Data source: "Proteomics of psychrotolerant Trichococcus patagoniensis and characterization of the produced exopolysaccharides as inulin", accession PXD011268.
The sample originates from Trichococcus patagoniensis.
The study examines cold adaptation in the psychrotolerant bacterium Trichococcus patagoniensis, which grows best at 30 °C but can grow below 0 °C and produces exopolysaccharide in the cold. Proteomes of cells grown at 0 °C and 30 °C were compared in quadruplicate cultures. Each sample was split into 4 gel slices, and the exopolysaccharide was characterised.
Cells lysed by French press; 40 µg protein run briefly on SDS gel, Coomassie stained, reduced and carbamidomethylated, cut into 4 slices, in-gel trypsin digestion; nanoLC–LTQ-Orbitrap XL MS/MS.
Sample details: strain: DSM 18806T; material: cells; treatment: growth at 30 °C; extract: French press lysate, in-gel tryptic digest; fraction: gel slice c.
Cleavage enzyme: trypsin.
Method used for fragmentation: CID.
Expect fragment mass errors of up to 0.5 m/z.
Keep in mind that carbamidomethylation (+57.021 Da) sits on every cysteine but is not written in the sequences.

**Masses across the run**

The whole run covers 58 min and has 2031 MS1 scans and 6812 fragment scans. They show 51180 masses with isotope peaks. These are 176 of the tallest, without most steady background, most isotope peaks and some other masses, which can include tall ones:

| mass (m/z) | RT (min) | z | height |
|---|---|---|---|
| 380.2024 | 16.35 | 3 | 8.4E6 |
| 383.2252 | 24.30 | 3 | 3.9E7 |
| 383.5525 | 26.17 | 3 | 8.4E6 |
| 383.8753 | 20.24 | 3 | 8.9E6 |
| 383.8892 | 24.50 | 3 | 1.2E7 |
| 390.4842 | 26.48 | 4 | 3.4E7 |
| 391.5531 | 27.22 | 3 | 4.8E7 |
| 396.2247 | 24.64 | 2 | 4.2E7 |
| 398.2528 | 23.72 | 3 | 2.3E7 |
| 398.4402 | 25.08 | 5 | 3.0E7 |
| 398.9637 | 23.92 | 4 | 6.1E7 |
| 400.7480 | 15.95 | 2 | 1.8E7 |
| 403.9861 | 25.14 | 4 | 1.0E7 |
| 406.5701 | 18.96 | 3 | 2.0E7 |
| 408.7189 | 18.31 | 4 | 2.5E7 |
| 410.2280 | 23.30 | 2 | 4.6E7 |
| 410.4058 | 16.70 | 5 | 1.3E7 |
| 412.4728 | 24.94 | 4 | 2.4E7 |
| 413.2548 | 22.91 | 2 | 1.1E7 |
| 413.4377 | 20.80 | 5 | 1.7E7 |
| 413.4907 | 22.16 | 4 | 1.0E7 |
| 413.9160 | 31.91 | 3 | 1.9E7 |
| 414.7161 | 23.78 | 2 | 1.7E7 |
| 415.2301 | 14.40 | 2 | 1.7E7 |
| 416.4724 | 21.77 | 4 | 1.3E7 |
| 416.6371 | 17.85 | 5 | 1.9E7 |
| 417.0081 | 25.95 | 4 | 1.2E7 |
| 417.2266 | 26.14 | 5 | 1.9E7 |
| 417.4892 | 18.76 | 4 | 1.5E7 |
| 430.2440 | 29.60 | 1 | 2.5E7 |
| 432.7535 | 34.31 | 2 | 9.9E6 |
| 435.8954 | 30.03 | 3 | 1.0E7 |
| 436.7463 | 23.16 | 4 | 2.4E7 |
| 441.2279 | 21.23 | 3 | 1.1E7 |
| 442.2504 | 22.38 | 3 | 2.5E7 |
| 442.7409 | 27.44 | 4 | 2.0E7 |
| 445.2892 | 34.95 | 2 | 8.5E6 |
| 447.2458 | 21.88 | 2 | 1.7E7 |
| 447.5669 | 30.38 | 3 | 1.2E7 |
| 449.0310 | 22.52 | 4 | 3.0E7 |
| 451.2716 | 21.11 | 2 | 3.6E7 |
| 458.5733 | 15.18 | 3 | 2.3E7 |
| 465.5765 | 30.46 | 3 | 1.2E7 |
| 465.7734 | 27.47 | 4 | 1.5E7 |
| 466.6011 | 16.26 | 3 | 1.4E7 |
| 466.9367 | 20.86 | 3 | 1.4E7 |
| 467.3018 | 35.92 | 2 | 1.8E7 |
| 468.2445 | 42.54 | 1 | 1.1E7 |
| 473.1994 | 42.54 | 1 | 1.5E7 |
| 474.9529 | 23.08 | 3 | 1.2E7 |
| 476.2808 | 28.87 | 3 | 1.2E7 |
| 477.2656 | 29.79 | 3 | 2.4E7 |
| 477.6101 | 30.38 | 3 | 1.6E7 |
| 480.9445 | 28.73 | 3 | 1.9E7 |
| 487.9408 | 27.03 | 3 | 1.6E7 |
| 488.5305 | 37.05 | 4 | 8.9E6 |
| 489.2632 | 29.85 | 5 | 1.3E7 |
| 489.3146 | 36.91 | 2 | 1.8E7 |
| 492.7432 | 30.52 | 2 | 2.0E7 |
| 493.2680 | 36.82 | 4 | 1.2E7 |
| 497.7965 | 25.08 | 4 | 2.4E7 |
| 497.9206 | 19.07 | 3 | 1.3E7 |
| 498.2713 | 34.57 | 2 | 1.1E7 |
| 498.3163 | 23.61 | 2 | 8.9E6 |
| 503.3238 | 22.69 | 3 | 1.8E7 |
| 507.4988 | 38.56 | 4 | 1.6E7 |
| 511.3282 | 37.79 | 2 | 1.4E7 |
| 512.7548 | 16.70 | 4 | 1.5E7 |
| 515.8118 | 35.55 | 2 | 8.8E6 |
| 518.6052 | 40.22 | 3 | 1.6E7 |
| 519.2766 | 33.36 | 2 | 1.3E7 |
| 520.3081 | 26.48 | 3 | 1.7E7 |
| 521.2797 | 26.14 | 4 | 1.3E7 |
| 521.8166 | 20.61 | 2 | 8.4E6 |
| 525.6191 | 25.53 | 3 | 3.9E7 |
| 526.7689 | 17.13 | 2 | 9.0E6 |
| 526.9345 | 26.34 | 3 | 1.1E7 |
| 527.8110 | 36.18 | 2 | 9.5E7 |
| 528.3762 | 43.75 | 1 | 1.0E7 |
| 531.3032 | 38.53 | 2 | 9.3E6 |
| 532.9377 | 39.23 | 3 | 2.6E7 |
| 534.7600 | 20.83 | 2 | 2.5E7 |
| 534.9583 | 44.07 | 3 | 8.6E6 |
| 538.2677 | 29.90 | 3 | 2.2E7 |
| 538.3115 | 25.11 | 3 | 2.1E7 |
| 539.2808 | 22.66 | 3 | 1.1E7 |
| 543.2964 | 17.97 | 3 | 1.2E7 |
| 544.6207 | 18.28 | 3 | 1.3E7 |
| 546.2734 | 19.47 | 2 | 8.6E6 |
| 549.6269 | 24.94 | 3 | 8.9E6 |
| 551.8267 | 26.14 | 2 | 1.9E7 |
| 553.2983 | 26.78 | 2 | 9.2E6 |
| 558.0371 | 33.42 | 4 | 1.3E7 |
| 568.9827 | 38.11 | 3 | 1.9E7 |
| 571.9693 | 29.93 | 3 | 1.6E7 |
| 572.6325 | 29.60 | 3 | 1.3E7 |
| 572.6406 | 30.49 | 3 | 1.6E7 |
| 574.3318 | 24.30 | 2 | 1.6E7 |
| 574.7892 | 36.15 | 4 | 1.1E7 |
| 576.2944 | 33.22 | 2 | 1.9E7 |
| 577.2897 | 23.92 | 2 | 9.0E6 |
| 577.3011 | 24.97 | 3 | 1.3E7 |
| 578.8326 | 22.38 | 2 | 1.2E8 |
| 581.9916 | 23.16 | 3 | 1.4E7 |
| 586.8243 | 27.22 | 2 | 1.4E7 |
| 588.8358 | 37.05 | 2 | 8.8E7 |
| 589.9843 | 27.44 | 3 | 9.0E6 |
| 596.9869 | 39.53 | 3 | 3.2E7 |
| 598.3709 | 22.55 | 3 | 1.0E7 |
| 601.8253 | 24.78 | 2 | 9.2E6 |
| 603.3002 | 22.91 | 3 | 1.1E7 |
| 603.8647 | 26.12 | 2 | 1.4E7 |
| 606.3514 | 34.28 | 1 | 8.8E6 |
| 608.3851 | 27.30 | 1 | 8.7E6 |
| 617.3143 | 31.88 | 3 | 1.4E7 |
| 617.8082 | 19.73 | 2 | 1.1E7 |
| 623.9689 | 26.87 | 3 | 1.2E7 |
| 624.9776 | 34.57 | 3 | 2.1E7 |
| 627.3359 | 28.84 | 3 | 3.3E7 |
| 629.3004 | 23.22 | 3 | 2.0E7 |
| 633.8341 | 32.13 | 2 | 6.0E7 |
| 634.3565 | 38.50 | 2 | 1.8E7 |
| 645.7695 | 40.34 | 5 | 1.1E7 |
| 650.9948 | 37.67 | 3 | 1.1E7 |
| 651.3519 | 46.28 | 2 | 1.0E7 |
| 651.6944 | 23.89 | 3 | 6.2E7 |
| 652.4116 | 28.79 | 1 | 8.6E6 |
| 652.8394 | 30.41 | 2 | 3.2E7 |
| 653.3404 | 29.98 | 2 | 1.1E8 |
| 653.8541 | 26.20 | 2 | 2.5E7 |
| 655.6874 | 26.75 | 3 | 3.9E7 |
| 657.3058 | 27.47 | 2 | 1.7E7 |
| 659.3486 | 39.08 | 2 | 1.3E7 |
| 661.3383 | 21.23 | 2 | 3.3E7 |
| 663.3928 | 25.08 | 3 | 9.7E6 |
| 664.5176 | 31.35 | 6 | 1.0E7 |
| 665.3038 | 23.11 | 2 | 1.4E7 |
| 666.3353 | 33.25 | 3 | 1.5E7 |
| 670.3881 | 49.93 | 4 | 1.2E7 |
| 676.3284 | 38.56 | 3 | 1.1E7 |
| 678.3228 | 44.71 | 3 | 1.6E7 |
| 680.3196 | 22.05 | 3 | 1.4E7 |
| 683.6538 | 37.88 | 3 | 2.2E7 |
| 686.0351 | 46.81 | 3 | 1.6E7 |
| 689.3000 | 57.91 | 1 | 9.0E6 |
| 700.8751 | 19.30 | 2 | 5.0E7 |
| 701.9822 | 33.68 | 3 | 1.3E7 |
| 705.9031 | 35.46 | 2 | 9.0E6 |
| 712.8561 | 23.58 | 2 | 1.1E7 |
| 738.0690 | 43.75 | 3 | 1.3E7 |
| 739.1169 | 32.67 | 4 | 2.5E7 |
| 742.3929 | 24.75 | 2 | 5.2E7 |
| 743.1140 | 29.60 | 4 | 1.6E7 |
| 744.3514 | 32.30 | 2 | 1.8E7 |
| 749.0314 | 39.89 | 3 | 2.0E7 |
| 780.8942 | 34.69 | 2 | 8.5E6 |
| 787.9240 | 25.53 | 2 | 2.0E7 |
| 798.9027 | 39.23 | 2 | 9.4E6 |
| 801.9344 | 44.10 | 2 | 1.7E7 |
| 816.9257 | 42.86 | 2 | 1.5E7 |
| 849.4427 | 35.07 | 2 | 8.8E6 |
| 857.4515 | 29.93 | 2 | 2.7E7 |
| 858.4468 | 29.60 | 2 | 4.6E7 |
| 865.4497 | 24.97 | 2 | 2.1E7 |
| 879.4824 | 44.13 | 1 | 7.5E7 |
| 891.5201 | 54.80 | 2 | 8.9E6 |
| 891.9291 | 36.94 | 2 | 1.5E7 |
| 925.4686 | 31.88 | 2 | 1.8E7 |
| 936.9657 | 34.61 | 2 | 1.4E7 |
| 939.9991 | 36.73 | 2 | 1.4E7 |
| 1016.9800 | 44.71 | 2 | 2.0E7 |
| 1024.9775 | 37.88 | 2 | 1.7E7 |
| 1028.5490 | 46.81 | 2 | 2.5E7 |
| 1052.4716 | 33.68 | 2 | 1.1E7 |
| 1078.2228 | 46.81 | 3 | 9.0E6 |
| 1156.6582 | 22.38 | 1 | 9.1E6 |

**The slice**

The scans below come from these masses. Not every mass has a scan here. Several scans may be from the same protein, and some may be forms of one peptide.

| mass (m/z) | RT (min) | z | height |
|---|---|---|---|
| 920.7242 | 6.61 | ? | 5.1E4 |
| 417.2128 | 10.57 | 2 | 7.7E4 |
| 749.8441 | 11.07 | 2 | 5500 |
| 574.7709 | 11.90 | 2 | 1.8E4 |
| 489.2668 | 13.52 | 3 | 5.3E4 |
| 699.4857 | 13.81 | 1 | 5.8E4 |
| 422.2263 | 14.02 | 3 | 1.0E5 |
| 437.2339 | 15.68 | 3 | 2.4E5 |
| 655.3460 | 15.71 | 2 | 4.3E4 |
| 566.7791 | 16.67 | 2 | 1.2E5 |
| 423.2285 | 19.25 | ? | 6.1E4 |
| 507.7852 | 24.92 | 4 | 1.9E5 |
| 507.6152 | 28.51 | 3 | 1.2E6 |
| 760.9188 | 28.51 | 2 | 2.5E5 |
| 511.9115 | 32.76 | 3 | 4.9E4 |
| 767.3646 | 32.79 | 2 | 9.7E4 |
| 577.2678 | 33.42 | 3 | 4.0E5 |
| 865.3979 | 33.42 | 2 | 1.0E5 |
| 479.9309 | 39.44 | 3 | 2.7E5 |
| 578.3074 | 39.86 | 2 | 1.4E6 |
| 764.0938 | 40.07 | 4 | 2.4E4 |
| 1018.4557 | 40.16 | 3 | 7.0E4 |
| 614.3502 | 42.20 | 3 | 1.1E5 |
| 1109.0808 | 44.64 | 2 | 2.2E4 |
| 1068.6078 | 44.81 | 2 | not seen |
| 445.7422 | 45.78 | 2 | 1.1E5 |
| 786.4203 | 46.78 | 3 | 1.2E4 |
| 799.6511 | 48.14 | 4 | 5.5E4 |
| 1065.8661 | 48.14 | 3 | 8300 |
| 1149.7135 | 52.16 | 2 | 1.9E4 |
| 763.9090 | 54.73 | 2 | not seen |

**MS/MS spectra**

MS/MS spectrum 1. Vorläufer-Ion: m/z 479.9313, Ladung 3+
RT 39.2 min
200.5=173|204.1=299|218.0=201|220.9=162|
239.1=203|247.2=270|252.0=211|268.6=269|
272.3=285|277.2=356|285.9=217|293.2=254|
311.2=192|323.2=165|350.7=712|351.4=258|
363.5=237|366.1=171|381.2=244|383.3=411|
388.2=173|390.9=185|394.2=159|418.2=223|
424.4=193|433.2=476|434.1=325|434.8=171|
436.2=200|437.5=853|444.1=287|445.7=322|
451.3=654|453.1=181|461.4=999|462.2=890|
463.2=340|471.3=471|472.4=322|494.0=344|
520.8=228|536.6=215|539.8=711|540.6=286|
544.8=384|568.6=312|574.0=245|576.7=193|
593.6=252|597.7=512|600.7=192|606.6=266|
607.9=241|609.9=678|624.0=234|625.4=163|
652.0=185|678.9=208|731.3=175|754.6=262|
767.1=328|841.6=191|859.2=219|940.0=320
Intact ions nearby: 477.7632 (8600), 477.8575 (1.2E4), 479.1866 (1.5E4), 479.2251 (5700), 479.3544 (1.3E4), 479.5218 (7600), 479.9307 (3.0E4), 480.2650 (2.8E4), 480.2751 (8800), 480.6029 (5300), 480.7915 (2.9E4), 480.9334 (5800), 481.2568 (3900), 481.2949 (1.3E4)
Candidates: no peptide assigned

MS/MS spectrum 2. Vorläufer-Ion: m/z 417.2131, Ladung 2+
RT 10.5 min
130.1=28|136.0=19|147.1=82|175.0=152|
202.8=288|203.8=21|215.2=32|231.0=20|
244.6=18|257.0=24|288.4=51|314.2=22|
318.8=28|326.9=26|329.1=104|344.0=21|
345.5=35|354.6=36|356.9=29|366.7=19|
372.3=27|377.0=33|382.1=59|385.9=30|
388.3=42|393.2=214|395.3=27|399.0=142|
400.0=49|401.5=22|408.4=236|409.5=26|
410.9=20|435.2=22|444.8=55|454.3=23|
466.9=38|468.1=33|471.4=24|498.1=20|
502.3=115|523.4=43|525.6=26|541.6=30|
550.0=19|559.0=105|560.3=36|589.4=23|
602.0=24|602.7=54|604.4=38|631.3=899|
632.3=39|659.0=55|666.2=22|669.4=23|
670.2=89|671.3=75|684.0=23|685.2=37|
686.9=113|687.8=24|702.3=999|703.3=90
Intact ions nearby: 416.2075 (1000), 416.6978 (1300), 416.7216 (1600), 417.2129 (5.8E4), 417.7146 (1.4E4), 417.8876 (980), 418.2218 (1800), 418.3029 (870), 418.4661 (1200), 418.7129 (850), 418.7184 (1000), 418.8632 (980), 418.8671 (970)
Candidates:
1. MAENLQK, probability 0.99
Source protein: Protein translocase subunit SecY (secY, A0A2T5IP83)
Identified fragments: y1 (147.1), a2 (175.0), b2 (202.8), b3-H2O (314.2), y3 (388.3), p-H2O++ (408.4), y4 (502.3), b5 (559.0), y5 (631.3), y5 isotope (632.3), b6-NH3 (670.2), y6 (702.3), y6 isotope (703.3)

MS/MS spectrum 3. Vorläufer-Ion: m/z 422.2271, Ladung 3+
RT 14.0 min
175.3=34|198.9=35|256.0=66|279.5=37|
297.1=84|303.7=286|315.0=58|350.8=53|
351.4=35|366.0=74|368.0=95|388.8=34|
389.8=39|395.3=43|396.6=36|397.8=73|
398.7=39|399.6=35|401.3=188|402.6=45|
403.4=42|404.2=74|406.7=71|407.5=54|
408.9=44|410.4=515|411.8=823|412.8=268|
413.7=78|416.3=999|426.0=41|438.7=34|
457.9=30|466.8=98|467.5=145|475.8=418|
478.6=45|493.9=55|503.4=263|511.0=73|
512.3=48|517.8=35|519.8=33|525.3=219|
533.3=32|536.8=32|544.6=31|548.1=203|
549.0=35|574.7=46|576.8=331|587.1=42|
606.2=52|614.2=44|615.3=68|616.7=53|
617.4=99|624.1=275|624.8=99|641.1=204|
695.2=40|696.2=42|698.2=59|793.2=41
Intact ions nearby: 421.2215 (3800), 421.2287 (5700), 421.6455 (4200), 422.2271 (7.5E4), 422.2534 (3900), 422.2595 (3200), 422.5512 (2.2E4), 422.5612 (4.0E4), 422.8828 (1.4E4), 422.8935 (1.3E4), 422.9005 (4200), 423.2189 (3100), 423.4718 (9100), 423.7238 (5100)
Candidates:
1. QSVQSEGKFVR, probability 0.99
Source protein: Elongation factor G (fusA, A0A2T5IP98)
Identified fragments: y1 (175.3), b3-H2O (297.1), y5++ (303.7), y6++ (368.0), y7++ (411.8), p-H2O+++ (416.3), y8-H2O++ (466.8), y8++ (475.8), y9++ (525.3)

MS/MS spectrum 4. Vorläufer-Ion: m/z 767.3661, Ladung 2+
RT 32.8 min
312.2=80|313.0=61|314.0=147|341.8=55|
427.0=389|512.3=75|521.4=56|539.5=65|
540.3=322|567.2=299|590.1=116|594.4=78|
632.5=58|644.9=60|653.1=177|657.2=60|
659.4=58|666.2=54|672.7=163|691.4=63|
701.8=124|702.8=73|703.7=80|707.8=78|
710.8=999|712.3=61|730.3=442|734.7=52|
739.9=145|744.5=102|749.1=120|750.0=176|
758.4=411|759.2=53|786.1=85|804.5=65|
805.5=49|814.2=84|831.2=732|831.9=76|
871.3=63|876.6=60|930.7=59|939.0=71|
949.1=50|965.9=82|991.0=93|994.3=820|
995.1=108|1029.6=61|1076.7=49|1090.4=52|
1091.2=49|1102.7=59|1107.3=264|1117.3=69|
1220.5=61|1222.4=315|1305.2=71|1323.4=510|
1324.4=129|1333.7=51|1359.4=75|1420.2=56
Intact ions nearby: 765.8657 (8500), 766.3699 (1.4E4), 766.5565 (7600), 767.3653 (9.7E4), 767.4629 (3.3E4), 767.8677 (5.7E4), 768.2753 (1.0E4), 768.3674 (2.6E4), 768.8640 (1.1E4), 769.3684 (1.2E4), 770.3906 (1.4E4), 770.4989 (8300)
Candidates:
1. IPTDLYTYYNDR, probability 0.99
Source protein: Protein translocase subunit SecY (secY, A0A2T5IP83)
Identified fragments: b3 (312.2), b4 (427.0), a5 (512.3), b5 (540.3), y4 (567.2), y11-H2O++ (701.8), y11++ (710.8), y5-H2O (712.3), y5 (730.3), p-H2O++ (758.4), y6-NH3 (814.2), y6 (831.2), y7 (994.3), y7 isotope (995.1), y8-NH3 (1090.4), y8 (1107.3), y9 (1222.4), y10 (1323.4), y10 isotope (1324.4), b11 (1359.4)

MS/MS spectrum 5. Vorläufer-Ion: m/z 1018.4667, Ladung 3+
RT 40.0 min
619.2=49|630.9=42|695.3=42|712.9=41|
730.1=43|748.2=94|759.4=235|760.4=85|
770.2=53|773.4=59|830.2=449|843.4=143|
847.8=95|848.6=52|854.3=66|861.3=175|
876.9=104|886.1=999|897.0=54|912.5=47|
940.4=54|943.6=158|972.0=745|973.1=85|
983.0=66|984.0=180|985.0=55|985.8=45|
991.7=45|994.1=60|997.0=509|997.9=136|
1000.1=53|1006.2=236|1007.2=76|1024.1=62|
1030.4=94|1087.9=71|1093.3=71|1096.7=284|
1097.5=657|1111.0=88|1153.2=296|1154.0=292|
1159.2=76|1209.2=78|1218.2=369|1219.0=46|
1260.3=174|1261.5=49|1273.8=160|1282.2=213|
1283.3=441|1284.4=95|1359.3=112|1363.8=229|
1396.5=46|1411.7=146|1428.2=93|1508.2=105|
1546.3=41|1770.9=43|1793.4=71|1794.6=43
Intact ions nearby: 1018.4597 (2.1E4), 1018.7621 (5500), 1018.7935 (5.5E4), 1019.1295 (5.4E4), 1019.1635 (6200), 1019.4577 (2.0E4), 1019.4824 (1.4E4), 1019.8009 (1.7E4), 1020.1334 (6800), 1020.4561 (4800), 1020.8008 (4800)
Candidates:
1. TPEYQELYSGDPQWVTESIAGM[+15.9949]AHDGR, probability 0.99
Source protein: Formate acetyltransferase (C8U37_10827, A0A2T5IKY9)
Identified fragments: b5 (619.2), y12++ (630.9), b6-H2O (730.1), b6 (748.2), y7 (759.4), y7 isotope (760.4), y14++ (773.4), y8 (830.2), b14++ (847.8), b7 (861.3), y16-H2O++ (876.9), y16++ (886.1), y17++ (943.6), y18++ (972.0), b8-H2O or y19-H2O++ (1006.2), b8 (1024.1), y10 (1030.4), y20-H2O++ (1087.9), b9-H2O (1093.3), y20++ (1097.5), y21++ (1153.2), y11 (1159.2), y22++ (1218.2), y12 (1260.3), y23++ (1282.2), b11 (1283.3), b11 isotope (1284.4), y13 (1359.3), y24++ (1363.8), b25++ (1411.7), y25++ (1428.2), b13 (1508.2)

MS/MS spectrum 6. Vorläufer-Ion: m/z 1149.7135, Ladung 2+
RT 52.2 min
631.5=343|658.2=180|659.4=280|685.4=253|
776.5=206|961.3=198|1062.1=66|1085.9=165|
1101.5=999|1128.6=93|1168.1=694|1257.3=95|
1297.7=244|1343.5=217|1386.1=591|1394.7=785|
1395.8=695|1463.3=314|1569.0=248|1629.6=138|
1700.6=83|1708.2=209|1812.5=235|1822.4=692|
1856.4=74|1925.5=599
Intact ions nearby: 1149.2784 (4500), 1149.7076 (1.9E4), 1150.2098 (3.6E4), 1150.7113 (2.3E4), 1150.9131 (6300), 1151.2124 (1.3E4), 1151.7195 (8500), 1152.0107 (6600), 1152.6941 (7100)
Candidates: unassigned

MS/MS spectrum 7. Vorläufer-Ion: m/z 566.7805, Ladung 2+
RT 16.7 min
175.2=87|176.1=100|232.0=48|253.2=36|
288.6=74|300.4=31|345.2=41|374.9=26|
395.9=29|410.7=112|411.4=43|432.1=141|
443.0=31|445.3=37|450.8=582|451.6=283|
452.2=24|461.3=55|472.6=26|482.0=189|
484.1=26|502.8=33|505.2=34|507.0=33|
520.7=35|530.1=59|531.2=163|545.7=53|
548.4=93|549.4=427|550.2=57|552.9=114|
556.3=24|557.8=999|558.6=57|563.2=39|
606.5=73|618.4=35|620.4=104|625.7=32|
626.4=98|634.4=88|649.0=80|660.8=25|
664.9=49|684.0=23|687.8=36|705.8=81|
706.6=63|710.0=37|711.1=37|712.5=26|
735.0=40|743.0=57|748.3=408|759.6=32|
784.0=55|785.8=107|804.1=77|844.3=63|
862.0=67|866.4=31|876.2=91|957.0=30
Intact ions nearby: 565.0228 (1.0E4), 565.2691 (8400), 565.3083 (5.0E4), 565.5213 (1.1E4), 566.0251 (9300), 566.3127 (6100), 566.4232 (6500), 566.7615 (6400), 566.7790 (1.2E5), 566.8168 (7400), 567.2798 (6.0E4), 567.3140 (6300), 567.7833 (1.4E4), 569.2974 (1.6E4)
Candidates:
1. QQNGAAMSLGR, probability 0.99
Source protein: Formate acetyltransferase (C8U37_10827, A0A2T5IKY9)
Identified fragments: y1 (175.2), y3 (345.2), y4 (432.1), p-H2O++ (557.8), y5 (563.2), y6 (634.4), y9 (876.2)

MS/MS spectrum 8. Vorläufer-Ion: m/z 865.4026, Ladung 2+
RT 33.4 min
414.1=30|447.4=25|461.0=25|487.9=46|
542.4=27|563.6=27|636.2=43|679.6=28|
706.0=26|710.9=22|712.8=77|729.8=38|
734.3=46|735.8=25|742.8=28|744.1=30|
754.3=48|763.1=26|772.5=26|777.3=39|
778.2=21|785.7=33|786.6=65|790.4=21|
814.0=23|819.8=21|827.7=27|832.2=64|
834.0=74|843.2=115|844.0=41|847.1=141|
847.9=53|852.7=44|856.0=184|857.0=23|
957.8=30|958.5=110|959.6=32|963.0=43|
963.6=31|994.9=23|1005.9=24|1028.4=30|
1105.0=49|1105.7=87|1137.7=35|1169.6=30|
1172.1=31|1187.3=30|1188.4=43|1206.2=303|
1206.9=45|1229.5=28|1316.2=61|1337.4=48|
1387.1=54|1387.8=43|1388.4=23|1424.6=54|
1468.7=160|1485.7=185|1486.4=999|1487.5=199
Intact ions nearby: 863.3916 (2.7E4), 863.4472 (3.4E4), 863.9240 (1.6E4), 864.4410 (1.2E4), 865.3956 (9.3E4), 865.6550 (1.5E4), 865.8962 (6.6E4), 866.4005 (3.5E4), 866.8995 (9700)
Candidates:
1. GTFSMTFDHYEAVPK, probability 0.99
Source protein: Elongation factor G (fusA, A0A2T5IP98)
Identified fragments: y4 (414.1), y6 (706.0), y7 (843.2), y7 isotope (844.0), p-H2O++ (856.0), y8 (958.5), y8 isotope (959.6), b10 (1187.3), y10-H2O (1188.4), y10 (1206.2), b11 (1316.2), y11 (1337.4), b13 (1486.4), b13 isotope (1487.5)

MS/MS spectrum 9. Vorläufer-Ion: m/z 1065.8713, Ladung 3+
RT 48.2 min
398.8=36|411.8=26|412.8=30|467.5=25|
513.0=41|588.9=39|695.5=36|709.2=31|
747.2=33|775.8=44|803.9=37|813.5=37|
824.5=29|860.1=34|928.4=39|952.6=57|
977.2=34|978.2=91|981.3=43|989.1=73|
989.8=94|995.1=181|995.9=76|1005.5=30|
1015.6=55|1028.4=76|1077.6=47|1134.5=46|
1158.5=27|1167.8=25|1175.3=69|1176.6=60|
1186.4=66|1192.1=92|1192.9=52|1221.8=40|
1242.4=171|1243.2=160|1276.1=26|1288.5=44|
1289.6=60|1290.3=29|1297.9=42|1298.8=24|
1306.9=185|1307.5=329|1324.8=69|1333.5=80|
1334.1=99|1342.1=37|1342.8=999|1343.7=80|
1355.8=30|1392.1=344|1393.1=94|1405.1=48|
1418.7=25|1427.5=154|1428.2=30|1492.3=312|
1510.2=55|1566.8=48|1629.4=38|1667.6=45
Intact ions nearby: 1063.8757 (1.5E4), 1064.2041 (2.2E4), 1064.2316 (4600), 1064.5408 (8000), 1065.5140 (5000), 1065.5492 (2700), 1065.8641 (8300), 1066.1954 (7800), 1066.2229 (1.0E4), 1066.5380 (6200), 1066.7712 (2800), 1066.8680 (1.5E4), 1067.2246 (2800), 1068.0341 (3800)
Candidates:
1. LVEAVAETDEALMEKYLDGEEITKEELK, probability 0.99
Source protein: Elongation factor G (fusA, A0A2T5IP98)
Identified fragments: y6 (747.2), y16++ (978.2), y26+++ (995.1), y19++ (1134.5), y10 (1175.3), y20++ (1192.1), y21++ (1242.4), y11 (1290.3), y22++ (1307.5), y23-H2O++ (1333.5), y23++ (1342.8), y24++ (1392.1), y25++ (1427.5), y26++ (1492.3)

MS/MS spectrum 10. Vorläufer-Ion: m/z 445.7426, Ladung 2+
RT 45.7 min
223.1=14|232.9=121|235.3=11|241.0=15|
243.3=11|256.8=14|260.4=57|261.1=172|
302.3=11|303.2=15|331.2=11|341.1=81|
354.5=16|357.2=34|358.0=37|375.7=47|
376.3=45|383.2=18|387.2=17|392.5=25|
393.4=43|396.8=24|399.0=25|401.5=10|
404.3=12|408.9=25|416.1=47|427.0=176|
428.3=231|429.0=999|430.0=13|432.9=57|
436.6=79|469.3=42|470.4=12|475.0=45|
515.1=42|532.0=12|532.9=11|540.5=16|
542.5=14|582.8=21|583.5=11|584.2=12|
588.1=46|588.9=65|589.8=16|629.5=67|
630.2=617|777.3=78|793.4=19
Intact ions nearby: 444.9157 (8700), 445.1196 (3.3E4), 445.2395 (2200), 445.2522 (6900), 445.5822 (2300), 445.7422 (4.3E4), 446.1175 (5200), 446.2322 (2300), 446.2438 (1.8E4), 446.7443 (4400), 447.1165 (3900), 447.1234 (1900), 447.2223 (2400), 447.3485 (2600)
Candidates:
1. LFDVLFH, probability 0.99
Source protein: RpiR family transcriptional regulator (C8U37_11657, A0A2T5IFU3)
Identified fragments: a2 (232.9), b2 (261.1), b3-H2O (358.0), y3 (416.1), p-H2O++ (436.6), b4 (475.0), y4 (515.1), b5 (588.1), y5 (630.2), y6 (777.3)

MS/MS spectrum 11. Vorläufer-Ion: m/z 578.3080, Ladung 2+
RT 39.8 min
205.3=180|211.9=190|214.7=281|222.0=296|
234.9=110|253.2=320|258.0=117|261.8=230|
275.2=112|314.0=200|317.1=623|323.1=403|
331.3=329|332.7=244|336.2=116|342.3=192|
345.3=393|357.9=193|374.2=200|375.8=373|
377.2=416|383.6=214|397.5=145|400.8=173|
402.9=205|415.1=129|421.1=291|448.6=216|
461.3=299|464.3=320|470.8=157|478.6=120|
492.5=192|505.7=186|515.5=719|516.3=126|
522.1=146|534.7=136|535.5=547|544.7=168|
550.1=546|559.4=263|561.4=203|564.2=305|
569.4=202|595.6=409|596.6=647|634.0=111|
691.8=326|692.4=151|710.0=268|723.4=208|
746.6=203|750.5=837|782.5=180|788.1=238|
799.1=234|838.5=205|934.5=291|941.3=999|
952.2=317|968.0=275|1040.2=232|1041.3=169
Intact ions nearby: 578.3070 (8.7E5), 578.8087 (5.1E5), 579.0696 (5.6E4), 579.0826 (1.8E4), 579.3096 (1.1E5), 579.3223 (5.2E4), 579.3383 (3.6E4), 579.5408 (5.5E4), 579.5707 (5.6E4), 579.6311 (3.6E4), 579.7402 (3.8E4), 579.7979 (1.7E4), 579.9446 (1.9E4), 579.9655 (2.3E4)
Candidates: unknown

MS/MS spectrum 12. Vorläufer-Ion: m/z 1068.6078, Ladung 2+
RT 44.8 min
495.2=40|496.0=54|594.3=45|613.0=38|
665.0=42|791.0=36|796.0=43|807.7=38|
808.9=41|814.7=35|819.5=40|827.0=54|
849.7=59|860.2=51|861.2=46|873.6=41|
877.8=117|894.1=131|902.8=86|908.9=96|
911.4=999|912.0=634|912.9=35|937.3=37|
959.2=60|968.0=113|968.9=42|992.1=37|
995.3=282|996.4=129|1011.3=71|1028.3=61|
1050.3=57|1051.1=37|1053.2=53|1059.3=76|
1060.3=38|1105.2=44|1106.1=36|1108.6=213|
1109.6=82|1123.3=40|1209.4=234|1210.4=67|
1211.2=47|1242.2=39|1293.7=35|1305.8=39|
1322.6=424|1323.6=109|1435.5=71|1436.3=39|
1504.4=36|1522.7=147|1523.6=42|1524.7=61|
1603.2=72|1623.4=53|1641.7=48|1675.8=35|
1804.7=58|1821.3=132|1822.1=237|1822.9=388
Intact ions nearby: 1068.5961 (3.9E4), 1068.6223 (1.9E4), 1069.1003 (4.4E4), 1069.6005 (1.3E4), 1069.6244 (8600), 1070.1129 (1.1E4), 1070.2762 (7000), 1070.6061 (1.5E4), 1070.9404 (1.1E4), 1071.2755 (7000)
Candidates:
1. NSIPTTSILTITSNVVYGKK, probability 0.99
Source protein: Formate acetyltransferase (C8U37_10827, A0A2T5IKY9)
Identified fragments: b5-NH3 (496.0), y5 (594.3), y8 (894.1), y17++ (911.4), y18++ (968.0), y9 (995.3), y9 isotope (996.4), b10 (1028.3), y10 (1108.6), y10 isotope (1109.6), y11 (1209.4), y11 isotope (1210.4), y12 (1322.6), y12 isotope (1323.6), y13 (1435.5), y13 isotope (1436.3), y14 (1522.7), y14 isotope (1523.6), b15-H2O (1524.7), b16 (1641.7), y17 (1822.1)

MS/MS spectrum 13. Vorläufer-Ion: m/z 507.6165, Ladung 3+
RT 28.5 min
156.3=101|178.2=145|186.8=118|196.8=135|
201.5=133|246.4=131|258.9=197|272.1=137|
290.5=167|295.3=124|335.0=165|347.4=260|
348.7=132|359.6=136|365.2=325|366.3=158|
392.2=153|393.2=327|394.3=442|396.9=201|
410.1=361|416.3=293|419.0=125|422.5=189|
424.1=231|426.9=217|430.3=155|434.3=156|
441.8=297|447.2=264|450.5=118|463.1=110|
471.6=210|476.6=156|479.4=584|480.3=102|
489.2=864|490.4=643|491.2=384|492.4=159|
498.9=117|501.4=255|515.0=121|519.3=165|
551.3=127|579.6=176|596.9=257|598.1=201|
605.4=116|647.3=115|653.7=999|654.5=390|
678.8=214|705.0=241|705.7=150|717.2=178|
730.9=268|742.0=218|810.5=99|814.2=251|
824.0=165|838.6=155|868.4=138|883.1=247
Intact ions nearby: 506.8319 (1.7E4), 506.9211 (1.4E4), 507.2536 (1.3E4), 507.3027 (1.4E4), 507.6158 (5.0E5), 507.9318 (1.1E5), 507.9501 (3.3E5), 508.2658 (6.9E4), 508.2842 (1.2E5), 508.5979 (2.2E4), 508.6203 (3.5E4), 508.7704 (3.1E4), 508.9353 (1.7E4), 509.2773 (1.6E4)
Candidates:
1. TLLYAINGGVDEKK, probability 0.95
Source protein: Formate acetyltransferase (C8U37_10827, A0A2T5IKY9)
Identified fragments: b8++ or y8++ (424.1), y4 (519.3), y12++ (653.7)

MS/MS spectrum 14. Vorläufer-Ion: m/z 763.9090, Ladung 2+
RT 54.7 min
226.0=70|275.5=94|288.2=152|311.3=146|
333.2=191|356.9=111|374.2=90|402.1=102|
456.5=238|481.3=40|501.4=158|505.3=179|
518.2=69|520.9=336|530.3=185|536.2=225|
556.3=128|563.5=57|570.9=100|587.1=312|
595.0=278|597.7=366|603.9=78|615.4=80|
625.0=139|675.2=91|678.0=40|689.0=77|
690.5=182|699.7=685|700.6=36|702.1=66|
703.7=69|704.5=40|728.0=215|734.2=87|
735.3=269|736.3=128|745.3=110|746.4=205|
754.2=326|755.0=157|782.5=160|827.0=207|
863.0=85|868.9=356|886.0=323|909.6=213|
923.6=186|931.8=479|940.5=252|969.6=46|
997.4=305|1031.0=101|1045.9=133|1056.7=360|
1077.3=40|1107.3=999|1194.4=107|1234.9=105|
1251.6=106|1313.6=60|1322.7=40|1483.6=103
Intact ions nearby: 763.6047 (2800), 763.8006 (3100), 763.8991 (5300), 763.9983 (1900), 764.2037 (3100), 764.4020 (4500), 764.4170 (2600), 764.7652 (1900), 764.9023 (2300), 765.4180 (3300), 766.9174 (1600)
Candidates:
1. GAFGSPFYIGELLR, probability 0.99
Source protein: Nucleoside ABC transporter membrane protein (C8U37_10730, A0A2T5ILH5)
Identified fragments: y2 (288.2), b4 (333.2), b5-H2O (402.1), y4 (530.3), y5 (587.1), y10++ (597.7), y12++ (699.7), y13++ (735.3), b9 (940.5), b10 (997.4), y9 (1107.3), y10 (1194.4), y11 (1251.6)

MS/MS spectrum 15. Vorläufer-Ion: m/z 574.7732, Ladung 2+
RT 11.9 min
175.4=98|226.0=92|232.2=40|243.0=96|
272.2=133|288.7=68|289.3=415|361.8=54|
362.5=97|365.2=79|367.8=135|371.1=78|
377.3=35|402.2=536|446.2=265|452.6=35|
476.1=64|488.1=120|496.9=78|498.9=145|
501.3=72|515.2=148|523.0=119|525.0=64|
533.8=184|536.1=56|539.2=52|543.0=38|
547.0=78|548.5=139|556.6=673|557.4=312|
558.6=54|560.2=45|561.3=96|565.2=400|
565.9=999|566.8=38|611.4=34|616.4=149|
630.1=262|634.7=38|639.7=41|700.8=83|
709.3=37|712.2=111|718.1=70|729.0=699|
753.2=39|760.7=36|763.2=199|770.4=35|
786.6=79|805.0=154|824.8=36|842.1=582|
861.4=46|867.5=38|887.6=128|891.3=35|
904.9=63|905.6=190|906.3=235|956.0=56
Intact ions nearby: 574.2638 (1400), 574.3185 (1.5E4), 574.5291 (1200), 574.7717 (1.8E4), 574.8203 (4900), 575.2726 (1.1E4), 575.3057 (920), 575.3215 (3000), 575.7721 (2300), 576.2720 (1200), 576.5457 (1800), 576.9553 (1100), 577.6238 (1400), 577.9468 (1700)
Candidates:
1. EQQM[+15.9949]DVINR, probability 0.99
Source protein: Formate acetyltransferase (C8U37_10827, A0A2T5IKY9)
Identified fragments: y1 (175.4), y2-NH3 (272.2), y2 (289.3), y3 (402.2), y7++ (446.2), b4-H2O (515.2), p-H2O++ (565.9), y5 (616.4), y6 (763.2)

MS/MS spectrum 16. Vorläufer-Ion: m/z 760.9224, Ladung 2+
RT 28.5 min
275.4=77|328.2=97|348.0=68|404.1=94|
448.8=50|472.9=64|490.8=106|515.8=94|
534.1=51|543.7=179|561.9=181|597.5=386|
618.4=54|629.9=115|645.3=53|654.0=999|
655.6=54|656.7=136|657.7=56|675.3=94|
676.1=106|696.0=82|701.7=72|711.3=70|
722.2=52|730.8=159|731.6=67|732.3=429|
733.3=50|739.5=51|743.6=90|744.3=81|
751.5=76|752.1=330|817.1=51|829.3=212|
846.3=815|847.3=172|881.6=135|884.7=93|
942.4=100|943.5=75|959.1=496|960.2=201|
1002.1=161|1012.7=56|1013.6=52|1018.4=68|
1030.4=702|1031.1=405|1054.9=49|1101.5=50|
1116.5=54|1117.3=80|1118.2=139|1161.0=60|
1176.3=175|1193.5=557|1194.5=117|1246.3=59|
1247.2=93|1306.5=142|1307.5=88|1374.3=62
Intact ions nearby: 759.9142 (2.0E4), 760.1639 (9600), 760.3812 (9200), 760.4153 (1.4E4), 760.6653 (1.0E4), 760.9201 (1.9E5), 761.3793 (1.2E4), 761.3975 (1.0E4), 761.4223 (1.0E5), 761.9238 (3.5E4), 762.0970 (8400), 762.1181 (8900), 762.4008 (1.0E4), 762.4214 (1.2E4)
Candidates:
1. TLLYAINGGVDEKK, probability 0.99
Source protein: Formate acetyltransferase (C8U37_10827, A0A2T5IKY9)
Identified fragments: y3 (404.1), y10++ (515.8), a5 (534.1), y11++ (597.5), y12++ (654.0), b6 or y6 (675.3), y7 (732.3), y7 isotope (733.3), p-H2O++ (752.1), b8-NH3 or y8-NH3 (829.3), y8 (846.3), y8 isotope (847.3), y9-NH3 (942.4), y9-NH3 isotope (943.5), y9 (959.1), y9 isotope (960.2), y10 (1030.4), b11 (1117.3), y11-NH3 (1176.3), y11 (1193.5), y11 isotope (1194.5), y12 (1306.5), y12 isotope (1307.5)

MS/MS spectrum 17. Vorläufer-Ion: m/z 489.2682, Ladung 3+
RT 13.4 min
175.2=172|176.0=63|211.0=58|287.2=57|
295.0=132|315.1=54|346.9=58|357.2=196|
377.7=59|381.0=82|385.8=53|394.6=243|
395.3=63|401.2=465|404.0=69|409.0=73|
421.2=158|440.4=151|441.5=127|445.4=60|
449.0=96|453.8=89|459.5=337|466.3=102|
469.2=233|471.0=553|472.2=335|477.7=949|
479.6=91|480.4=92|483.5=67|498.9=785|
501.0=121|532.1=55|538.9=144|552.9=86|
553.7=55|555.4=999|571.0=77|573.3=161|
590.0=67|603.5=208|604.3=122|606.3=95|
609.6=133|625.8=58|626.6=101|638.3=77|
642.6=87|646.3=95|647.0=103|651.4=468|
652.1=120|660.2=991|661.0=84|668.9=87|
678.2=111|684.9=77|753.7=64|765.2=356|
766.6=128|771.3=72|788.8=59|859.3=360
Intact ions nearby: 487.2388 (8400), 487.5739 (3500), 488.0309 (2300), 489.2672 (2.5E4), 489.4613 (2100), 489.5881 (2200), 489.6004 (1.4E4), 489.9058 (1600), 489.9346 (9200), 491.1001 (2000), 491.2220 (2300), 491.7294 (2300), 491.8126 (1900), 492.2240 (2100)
Candidates:
1. RASGSNQSAHLPLK, probability 0.99
Source protein: Protein translocase subunit SecY (secY, A0A2T5IP83)
Identified fragments: b2-NH3 (211.0), b3 (315.1), y3 (357.2), b8-H2O++ (385.8), b8++ (394.6), b9-H2O++ (421.2), b10++ (498.9), b11++ (555.4), b6 (573.3), b13-H2O++ (651.4), b13++ (660.2), y6 (678.2), y7 (765.2), b9 (859.3)

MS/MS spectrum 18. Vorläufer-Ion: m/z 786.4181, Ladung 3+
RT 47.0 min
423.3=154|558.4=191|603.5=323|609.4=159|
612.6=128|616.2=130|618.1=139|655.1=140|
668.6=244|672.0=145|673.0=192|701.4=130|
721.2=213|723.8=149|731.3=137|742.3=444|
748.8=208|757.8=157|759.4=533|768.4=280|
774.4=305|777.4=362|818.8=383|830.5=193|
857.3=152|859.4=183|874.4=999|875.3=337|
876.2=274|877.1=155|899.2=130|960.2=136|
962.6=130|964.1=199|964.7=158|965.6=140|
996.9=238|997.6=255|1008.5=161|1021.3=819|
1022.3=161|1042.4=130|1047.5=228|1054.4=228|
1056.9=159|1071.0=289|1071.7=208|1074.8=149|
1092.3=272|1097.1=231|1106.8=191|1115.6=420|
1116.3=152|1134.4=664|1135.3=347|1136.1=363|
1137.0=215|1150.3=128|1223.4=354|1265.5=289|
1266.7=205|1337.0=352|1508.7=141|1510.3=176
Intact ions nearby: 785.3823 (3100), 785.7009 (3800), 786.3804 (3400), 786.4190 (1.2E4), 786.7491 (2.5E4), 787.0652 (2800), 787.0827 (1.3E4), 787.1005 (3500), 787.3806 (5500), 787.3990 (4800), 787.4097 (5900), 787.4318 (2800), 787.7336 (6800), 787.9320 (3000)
Candidates:
1. RVALYGVDFLMQDKLNEFAK, probability 0.99
Source protein: Formate acetyltransferase (C8U37_10827, A0A2T5IKY9)
Identified fragments: y10++ (612.6), y11++ (668.6), y18+++ (701.4), y6 (721.2), a7 (731.3), y12++ (742.3), b7 (759.4), b14++ (818.8), b8-NH3 (857.3), b8 (874.4), b17++ (996.9), b9 (1021.3), b9 isotope (1022.3), y9 (1092.3), b19-H2O++ (1097.1), b10 (1134.4), b10 isotope (1135.3), y10 (1223.4), b11 (1265.5), b13 (1508.7)

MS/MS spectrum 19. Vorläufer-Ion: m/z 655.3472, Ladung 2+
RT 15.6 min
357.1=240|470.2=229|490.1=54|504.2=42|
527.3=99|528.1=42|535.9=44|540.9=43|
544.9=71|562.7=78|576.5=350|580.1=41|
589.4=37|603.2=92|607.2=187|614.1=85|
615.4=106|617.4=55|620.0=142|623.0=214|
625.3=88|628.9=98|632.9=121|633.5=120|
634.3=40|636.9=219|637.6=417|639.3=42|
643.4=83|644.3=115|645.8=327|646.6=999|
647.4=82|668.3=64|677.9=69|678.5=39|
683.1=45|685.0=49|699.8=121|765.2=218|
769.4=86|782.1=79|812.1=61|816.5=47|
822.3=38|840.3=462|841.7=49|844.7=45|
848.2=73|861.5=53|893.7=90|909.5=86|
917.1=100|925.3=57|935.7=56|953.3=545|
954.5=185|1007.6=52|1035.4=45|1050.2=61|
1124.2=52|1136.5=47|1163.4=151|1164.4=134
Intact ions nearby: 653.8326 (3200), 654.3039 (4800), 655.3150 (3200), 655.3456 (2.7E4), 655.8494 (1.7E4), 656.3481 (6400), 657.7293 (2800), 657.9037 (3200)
Candidates:
1. ASGSNQSAHLPLK, probability 0.99
Source protein: Protein translocase subunit SecY (secY, A0A2T5IP83)
Identified fragments: y3 (357.1), y4 (470.2), y9++ (504.2), y11++ (576.5), y5-H2O (589.4), y5 (607.2), b7-H2O (614.1), y12++ (620.0), p-H2O++ (646.6), y7 (765.2), b9-H2O (822.3), b9 (840.3), a10 (925.3), b10 (953.3), b10 isotope (954.5), b12 (1163.4), b12 isotope (1164.4)

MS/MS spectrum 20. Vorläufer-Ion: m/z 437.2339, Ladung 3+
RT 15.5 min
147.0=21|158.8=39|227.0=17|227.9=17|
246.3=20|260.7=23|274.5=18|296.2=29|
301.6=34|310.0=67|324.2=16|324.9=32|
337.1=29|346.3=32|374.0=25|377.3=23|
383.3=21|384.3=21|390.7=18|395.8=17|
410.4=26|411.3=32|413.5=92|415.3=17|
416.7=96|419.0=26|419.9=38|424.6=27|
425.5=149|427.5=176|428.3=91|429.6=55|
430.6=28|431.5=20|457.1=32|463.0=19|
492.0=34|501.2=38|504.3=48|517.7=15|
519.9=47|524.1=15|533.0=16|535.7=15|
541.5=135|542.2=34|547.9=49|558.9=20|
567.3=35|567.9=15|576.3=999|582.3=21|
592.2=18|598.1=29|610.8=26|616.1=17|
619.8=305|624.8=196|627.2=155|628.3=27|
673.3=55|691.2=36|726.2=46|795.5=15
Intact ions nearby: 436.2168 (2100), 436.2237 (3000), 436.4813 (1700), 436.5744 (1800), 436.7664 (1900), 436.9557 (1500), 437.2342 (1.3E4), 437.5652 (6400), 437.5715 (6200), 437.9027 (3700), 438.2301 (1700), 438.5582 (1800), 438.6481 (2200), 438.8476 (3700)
Same neutral mass as scan 19, in a different charge state and at about the same time. Shared peaks include scan 19's y9++, y11++ and y12++.
Candidates:
1. ASGSNQSAHLPLK, probability 0.99
Source protein: Protein translocase subunit SecY (secY, A0A2T5IP83)
Identified fragments: y1 (147.0), y7++ (383.3), y12+++ (413.5), y9++ (504.3), y10++ (547.9), y11++ (576.3), b12++ (582.3), y12++ (619.8)

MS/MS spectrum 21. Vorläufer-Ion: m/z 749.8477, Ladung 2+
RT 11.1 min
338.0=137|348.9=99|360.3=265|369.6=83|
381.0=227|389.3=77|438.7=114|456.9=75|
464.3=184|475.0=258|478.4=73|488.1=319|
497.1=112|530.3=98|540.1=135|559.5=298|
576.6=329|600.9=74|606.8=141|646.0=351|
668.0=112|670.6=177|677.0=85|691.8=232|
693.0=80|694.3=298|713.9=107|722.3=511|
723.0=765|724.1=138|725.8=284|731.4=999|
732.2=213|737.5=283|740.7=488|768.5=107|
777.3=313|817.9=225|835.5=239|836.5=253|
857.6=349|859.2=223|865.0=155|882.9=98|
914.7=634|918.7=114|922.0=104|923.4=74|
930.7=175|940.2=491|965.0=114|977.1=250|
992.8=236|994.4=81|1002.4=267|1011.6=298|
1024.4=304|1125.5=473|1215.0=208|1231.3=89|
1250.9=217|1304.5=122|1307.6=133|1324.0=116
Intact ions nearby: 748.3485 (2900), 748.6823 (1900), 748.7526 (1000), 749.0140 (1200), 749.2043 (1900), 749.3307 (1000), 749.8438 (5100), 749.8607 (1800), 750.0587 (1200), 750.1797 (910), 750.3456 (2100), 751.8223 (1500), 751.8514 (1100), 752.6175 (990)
Candidates:
1. SAQSTTSNYAQNAR, probability 0.99
Source protein: Amino acid ABC transporter substrate-binding protein (PAAT family) (C8U37_11566, A0A2T5IGN6)
Identified fragments: y3 (360.3), b5-H2O (456.9), b5 (475.0), y4 (488.1), y11++ (606.8), y6 (722.3), p-H2O++ (740.7), b8 (777.3), y7 (836.5), b9 (940.2), b10-NH3 (994.4), b10 (1011.6), y9 (1024.4), y10 (1125.5)

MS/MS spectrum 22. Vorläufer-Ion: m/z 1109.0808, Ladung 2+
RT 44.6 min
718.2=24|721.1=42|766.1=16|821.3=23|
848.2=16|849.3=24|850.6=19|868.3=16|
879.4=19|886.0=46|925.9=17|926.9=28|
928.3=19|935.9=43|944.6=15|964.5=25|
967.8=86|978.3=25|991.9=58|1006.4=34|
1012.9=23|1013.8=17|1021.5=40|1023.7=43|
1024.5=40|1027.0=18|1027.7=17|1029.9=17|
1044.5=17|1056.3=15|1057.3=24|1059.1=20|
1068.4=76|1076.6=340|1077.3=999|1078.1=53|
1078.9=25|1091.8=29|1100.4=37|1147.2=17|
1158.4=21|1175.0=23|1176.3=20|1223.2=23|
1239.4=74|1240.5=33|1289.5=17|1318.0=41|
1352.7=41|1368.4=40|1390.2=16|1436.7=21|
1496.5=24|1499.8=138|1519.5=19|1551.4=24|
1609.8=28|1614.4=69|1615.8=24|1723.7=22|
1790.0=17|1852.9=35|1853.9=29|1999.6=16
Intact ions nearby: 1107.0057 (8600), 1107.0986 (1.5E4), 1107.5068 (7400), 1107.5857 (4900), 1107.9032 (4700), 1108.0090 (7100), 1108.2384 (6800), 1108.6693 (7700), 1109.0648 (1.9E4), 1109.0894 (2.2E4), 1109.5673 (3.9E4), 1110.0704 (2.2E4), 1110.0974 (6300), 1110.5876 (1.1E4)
Candidates:
1. VALYGVDFLM[+15.9949]QDKLNEFAK, probability 0.90
Source protein: Formate acetyltransferase (C8U37_10827, A0A2T5IKY9)
Identified fragments: b7 (718.2), y6 (721.1), y7 (849.3), y15++ (886.0), y8 (964.5), y16++ (967.8), b9 (978.3), y10 (1239.4), y10 isotope (1240.5), y11 (1352.7), b12 (1368.4), b13 (1496.5), y12 (1499.8), b14 (1609.8), b15 (1723.7), b16 (1852.9), b16 isotope (1853.9)

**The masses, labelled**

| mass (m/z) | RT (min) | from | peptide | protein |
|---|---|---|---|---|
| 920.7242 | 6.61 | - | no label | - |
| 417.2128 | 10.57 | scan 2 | MAENLQK | secY |
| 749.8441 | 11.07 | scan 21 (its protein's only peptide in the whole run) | SAQSTTSNYAQNAR | Amino acid ABC transporter substrate-binding protein (PAAT family) (A0A2T5IGN6) (rests on one peptide) |
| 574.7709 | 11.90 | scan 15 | EQQM[+15.9949]DVINR | Formate acetyltransferase (A0A2T5IKY9) |
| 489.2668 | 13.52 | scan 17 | RASGSNQSAHLPLK | secY |
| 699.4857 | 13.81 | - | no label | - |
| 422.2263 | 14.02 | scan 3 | QSVQSEGKFVR | fusA |
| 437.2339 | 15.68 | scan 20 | ASGSNQSAHLPLK | secY |
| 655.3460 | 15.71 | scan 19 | ASGSNQSAHLPLK | secY |
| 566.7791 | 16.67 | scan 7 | QQNGAAMSLGR | Formate acetyltransferase (A0A2T5IKY9) |
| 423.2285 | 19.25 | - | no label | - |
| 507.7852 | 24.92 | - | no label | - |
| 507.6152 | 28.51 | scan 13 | TLLYAINGGVDEKK | Formate acetyltransferase (A0A2T5IKY9) |
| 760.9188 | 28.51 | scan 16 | TLLYAINGGVDEKK | Formate acetyltransferase (A0A2T5IKY9) |
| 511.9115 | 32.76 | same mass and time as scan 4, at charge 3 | IPTDLYTYYNDR | secY |
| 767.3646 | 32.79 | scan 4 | IPTDLYTYYNDR | secY |
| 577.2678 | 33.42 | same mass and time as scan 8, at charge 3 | GTFSMTFDHYEAVPK | fusA |
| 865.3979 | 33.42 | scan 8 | GTFSMTFDHYEAVPK | fusA |
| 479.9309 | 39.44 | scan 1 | no label | - |
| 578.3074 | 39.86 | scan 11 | no label | - |
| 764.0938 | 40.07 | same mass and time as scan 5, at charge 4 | TPEYQELYSGDPQWVTESIAGM[+15.9949]AHDGR | Formate acetyltransferase (A0A2T5IKY9) |
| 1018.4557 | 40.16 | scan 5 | TPEYQELYSGDPQWVTESIAGM[+15.9949]AHDGR | Formate acetyltransferase (A0A2T5IKY9) |
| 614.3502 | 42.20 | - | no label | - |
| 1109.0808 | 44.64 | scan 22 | VALYGVDFLM[+15.9949]QDKLNEFAK | Formate acetyltransferase (A0A2T5IKY9) |
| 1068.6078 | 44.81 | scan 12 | NSIPTTSILTITSNVVYGKK | Formate acetyltransferase (A0A2T5IKY9) |
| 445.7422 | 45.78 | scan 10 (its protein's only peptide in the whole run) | LFDVLFH | RpiR family transcriptional regulator (A0A2T5IFU3) (rests on one peptide) |
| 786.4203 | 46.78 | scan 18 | RVALYGVDFLMQDKLNEFAK | Formate acetyltransferase (A0A2T5IKY9) |
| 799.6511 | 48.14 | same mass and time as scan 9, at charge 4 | LVEAVAETDEALMEKYLDGEEITKEELK | fusA |
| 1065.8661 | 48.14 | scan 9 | LVEAVAETDEALMEKYLDGEEITKEELK | fusA |
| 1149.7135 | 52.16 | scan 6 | no label | - |
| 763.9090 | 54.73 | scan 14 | GAFGSPFYIGELLR | Nucleoside ABC transporter membrane protein (A0A2T5ILH5) |

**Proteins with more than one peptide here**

- Scans 2, 4, 17, 19 and 20: 4 peptides of Protein translocase subunit SecY (secY, A0A2T5IP83). These scans cover residues 191-202, 248-261 and 336-342 of its 430 residues.
- Scans 3, 8 and 9: 3 peptides of Elongation factor G (fusA, A0A2T5IP98). These scans cover residues 215-242, 488-498 and 666-680 of its 696 residues.
- Scans 5, 7, 12, 13, 15, 16, 18 and 22: 7 peptides of Formate acetyltransferase (C8U37_10827, A0A2T5IKY9). These scans cover residues 176-195, 257-267, 309-335, 429-442, 584-603 and 728-736 of its 742 residues.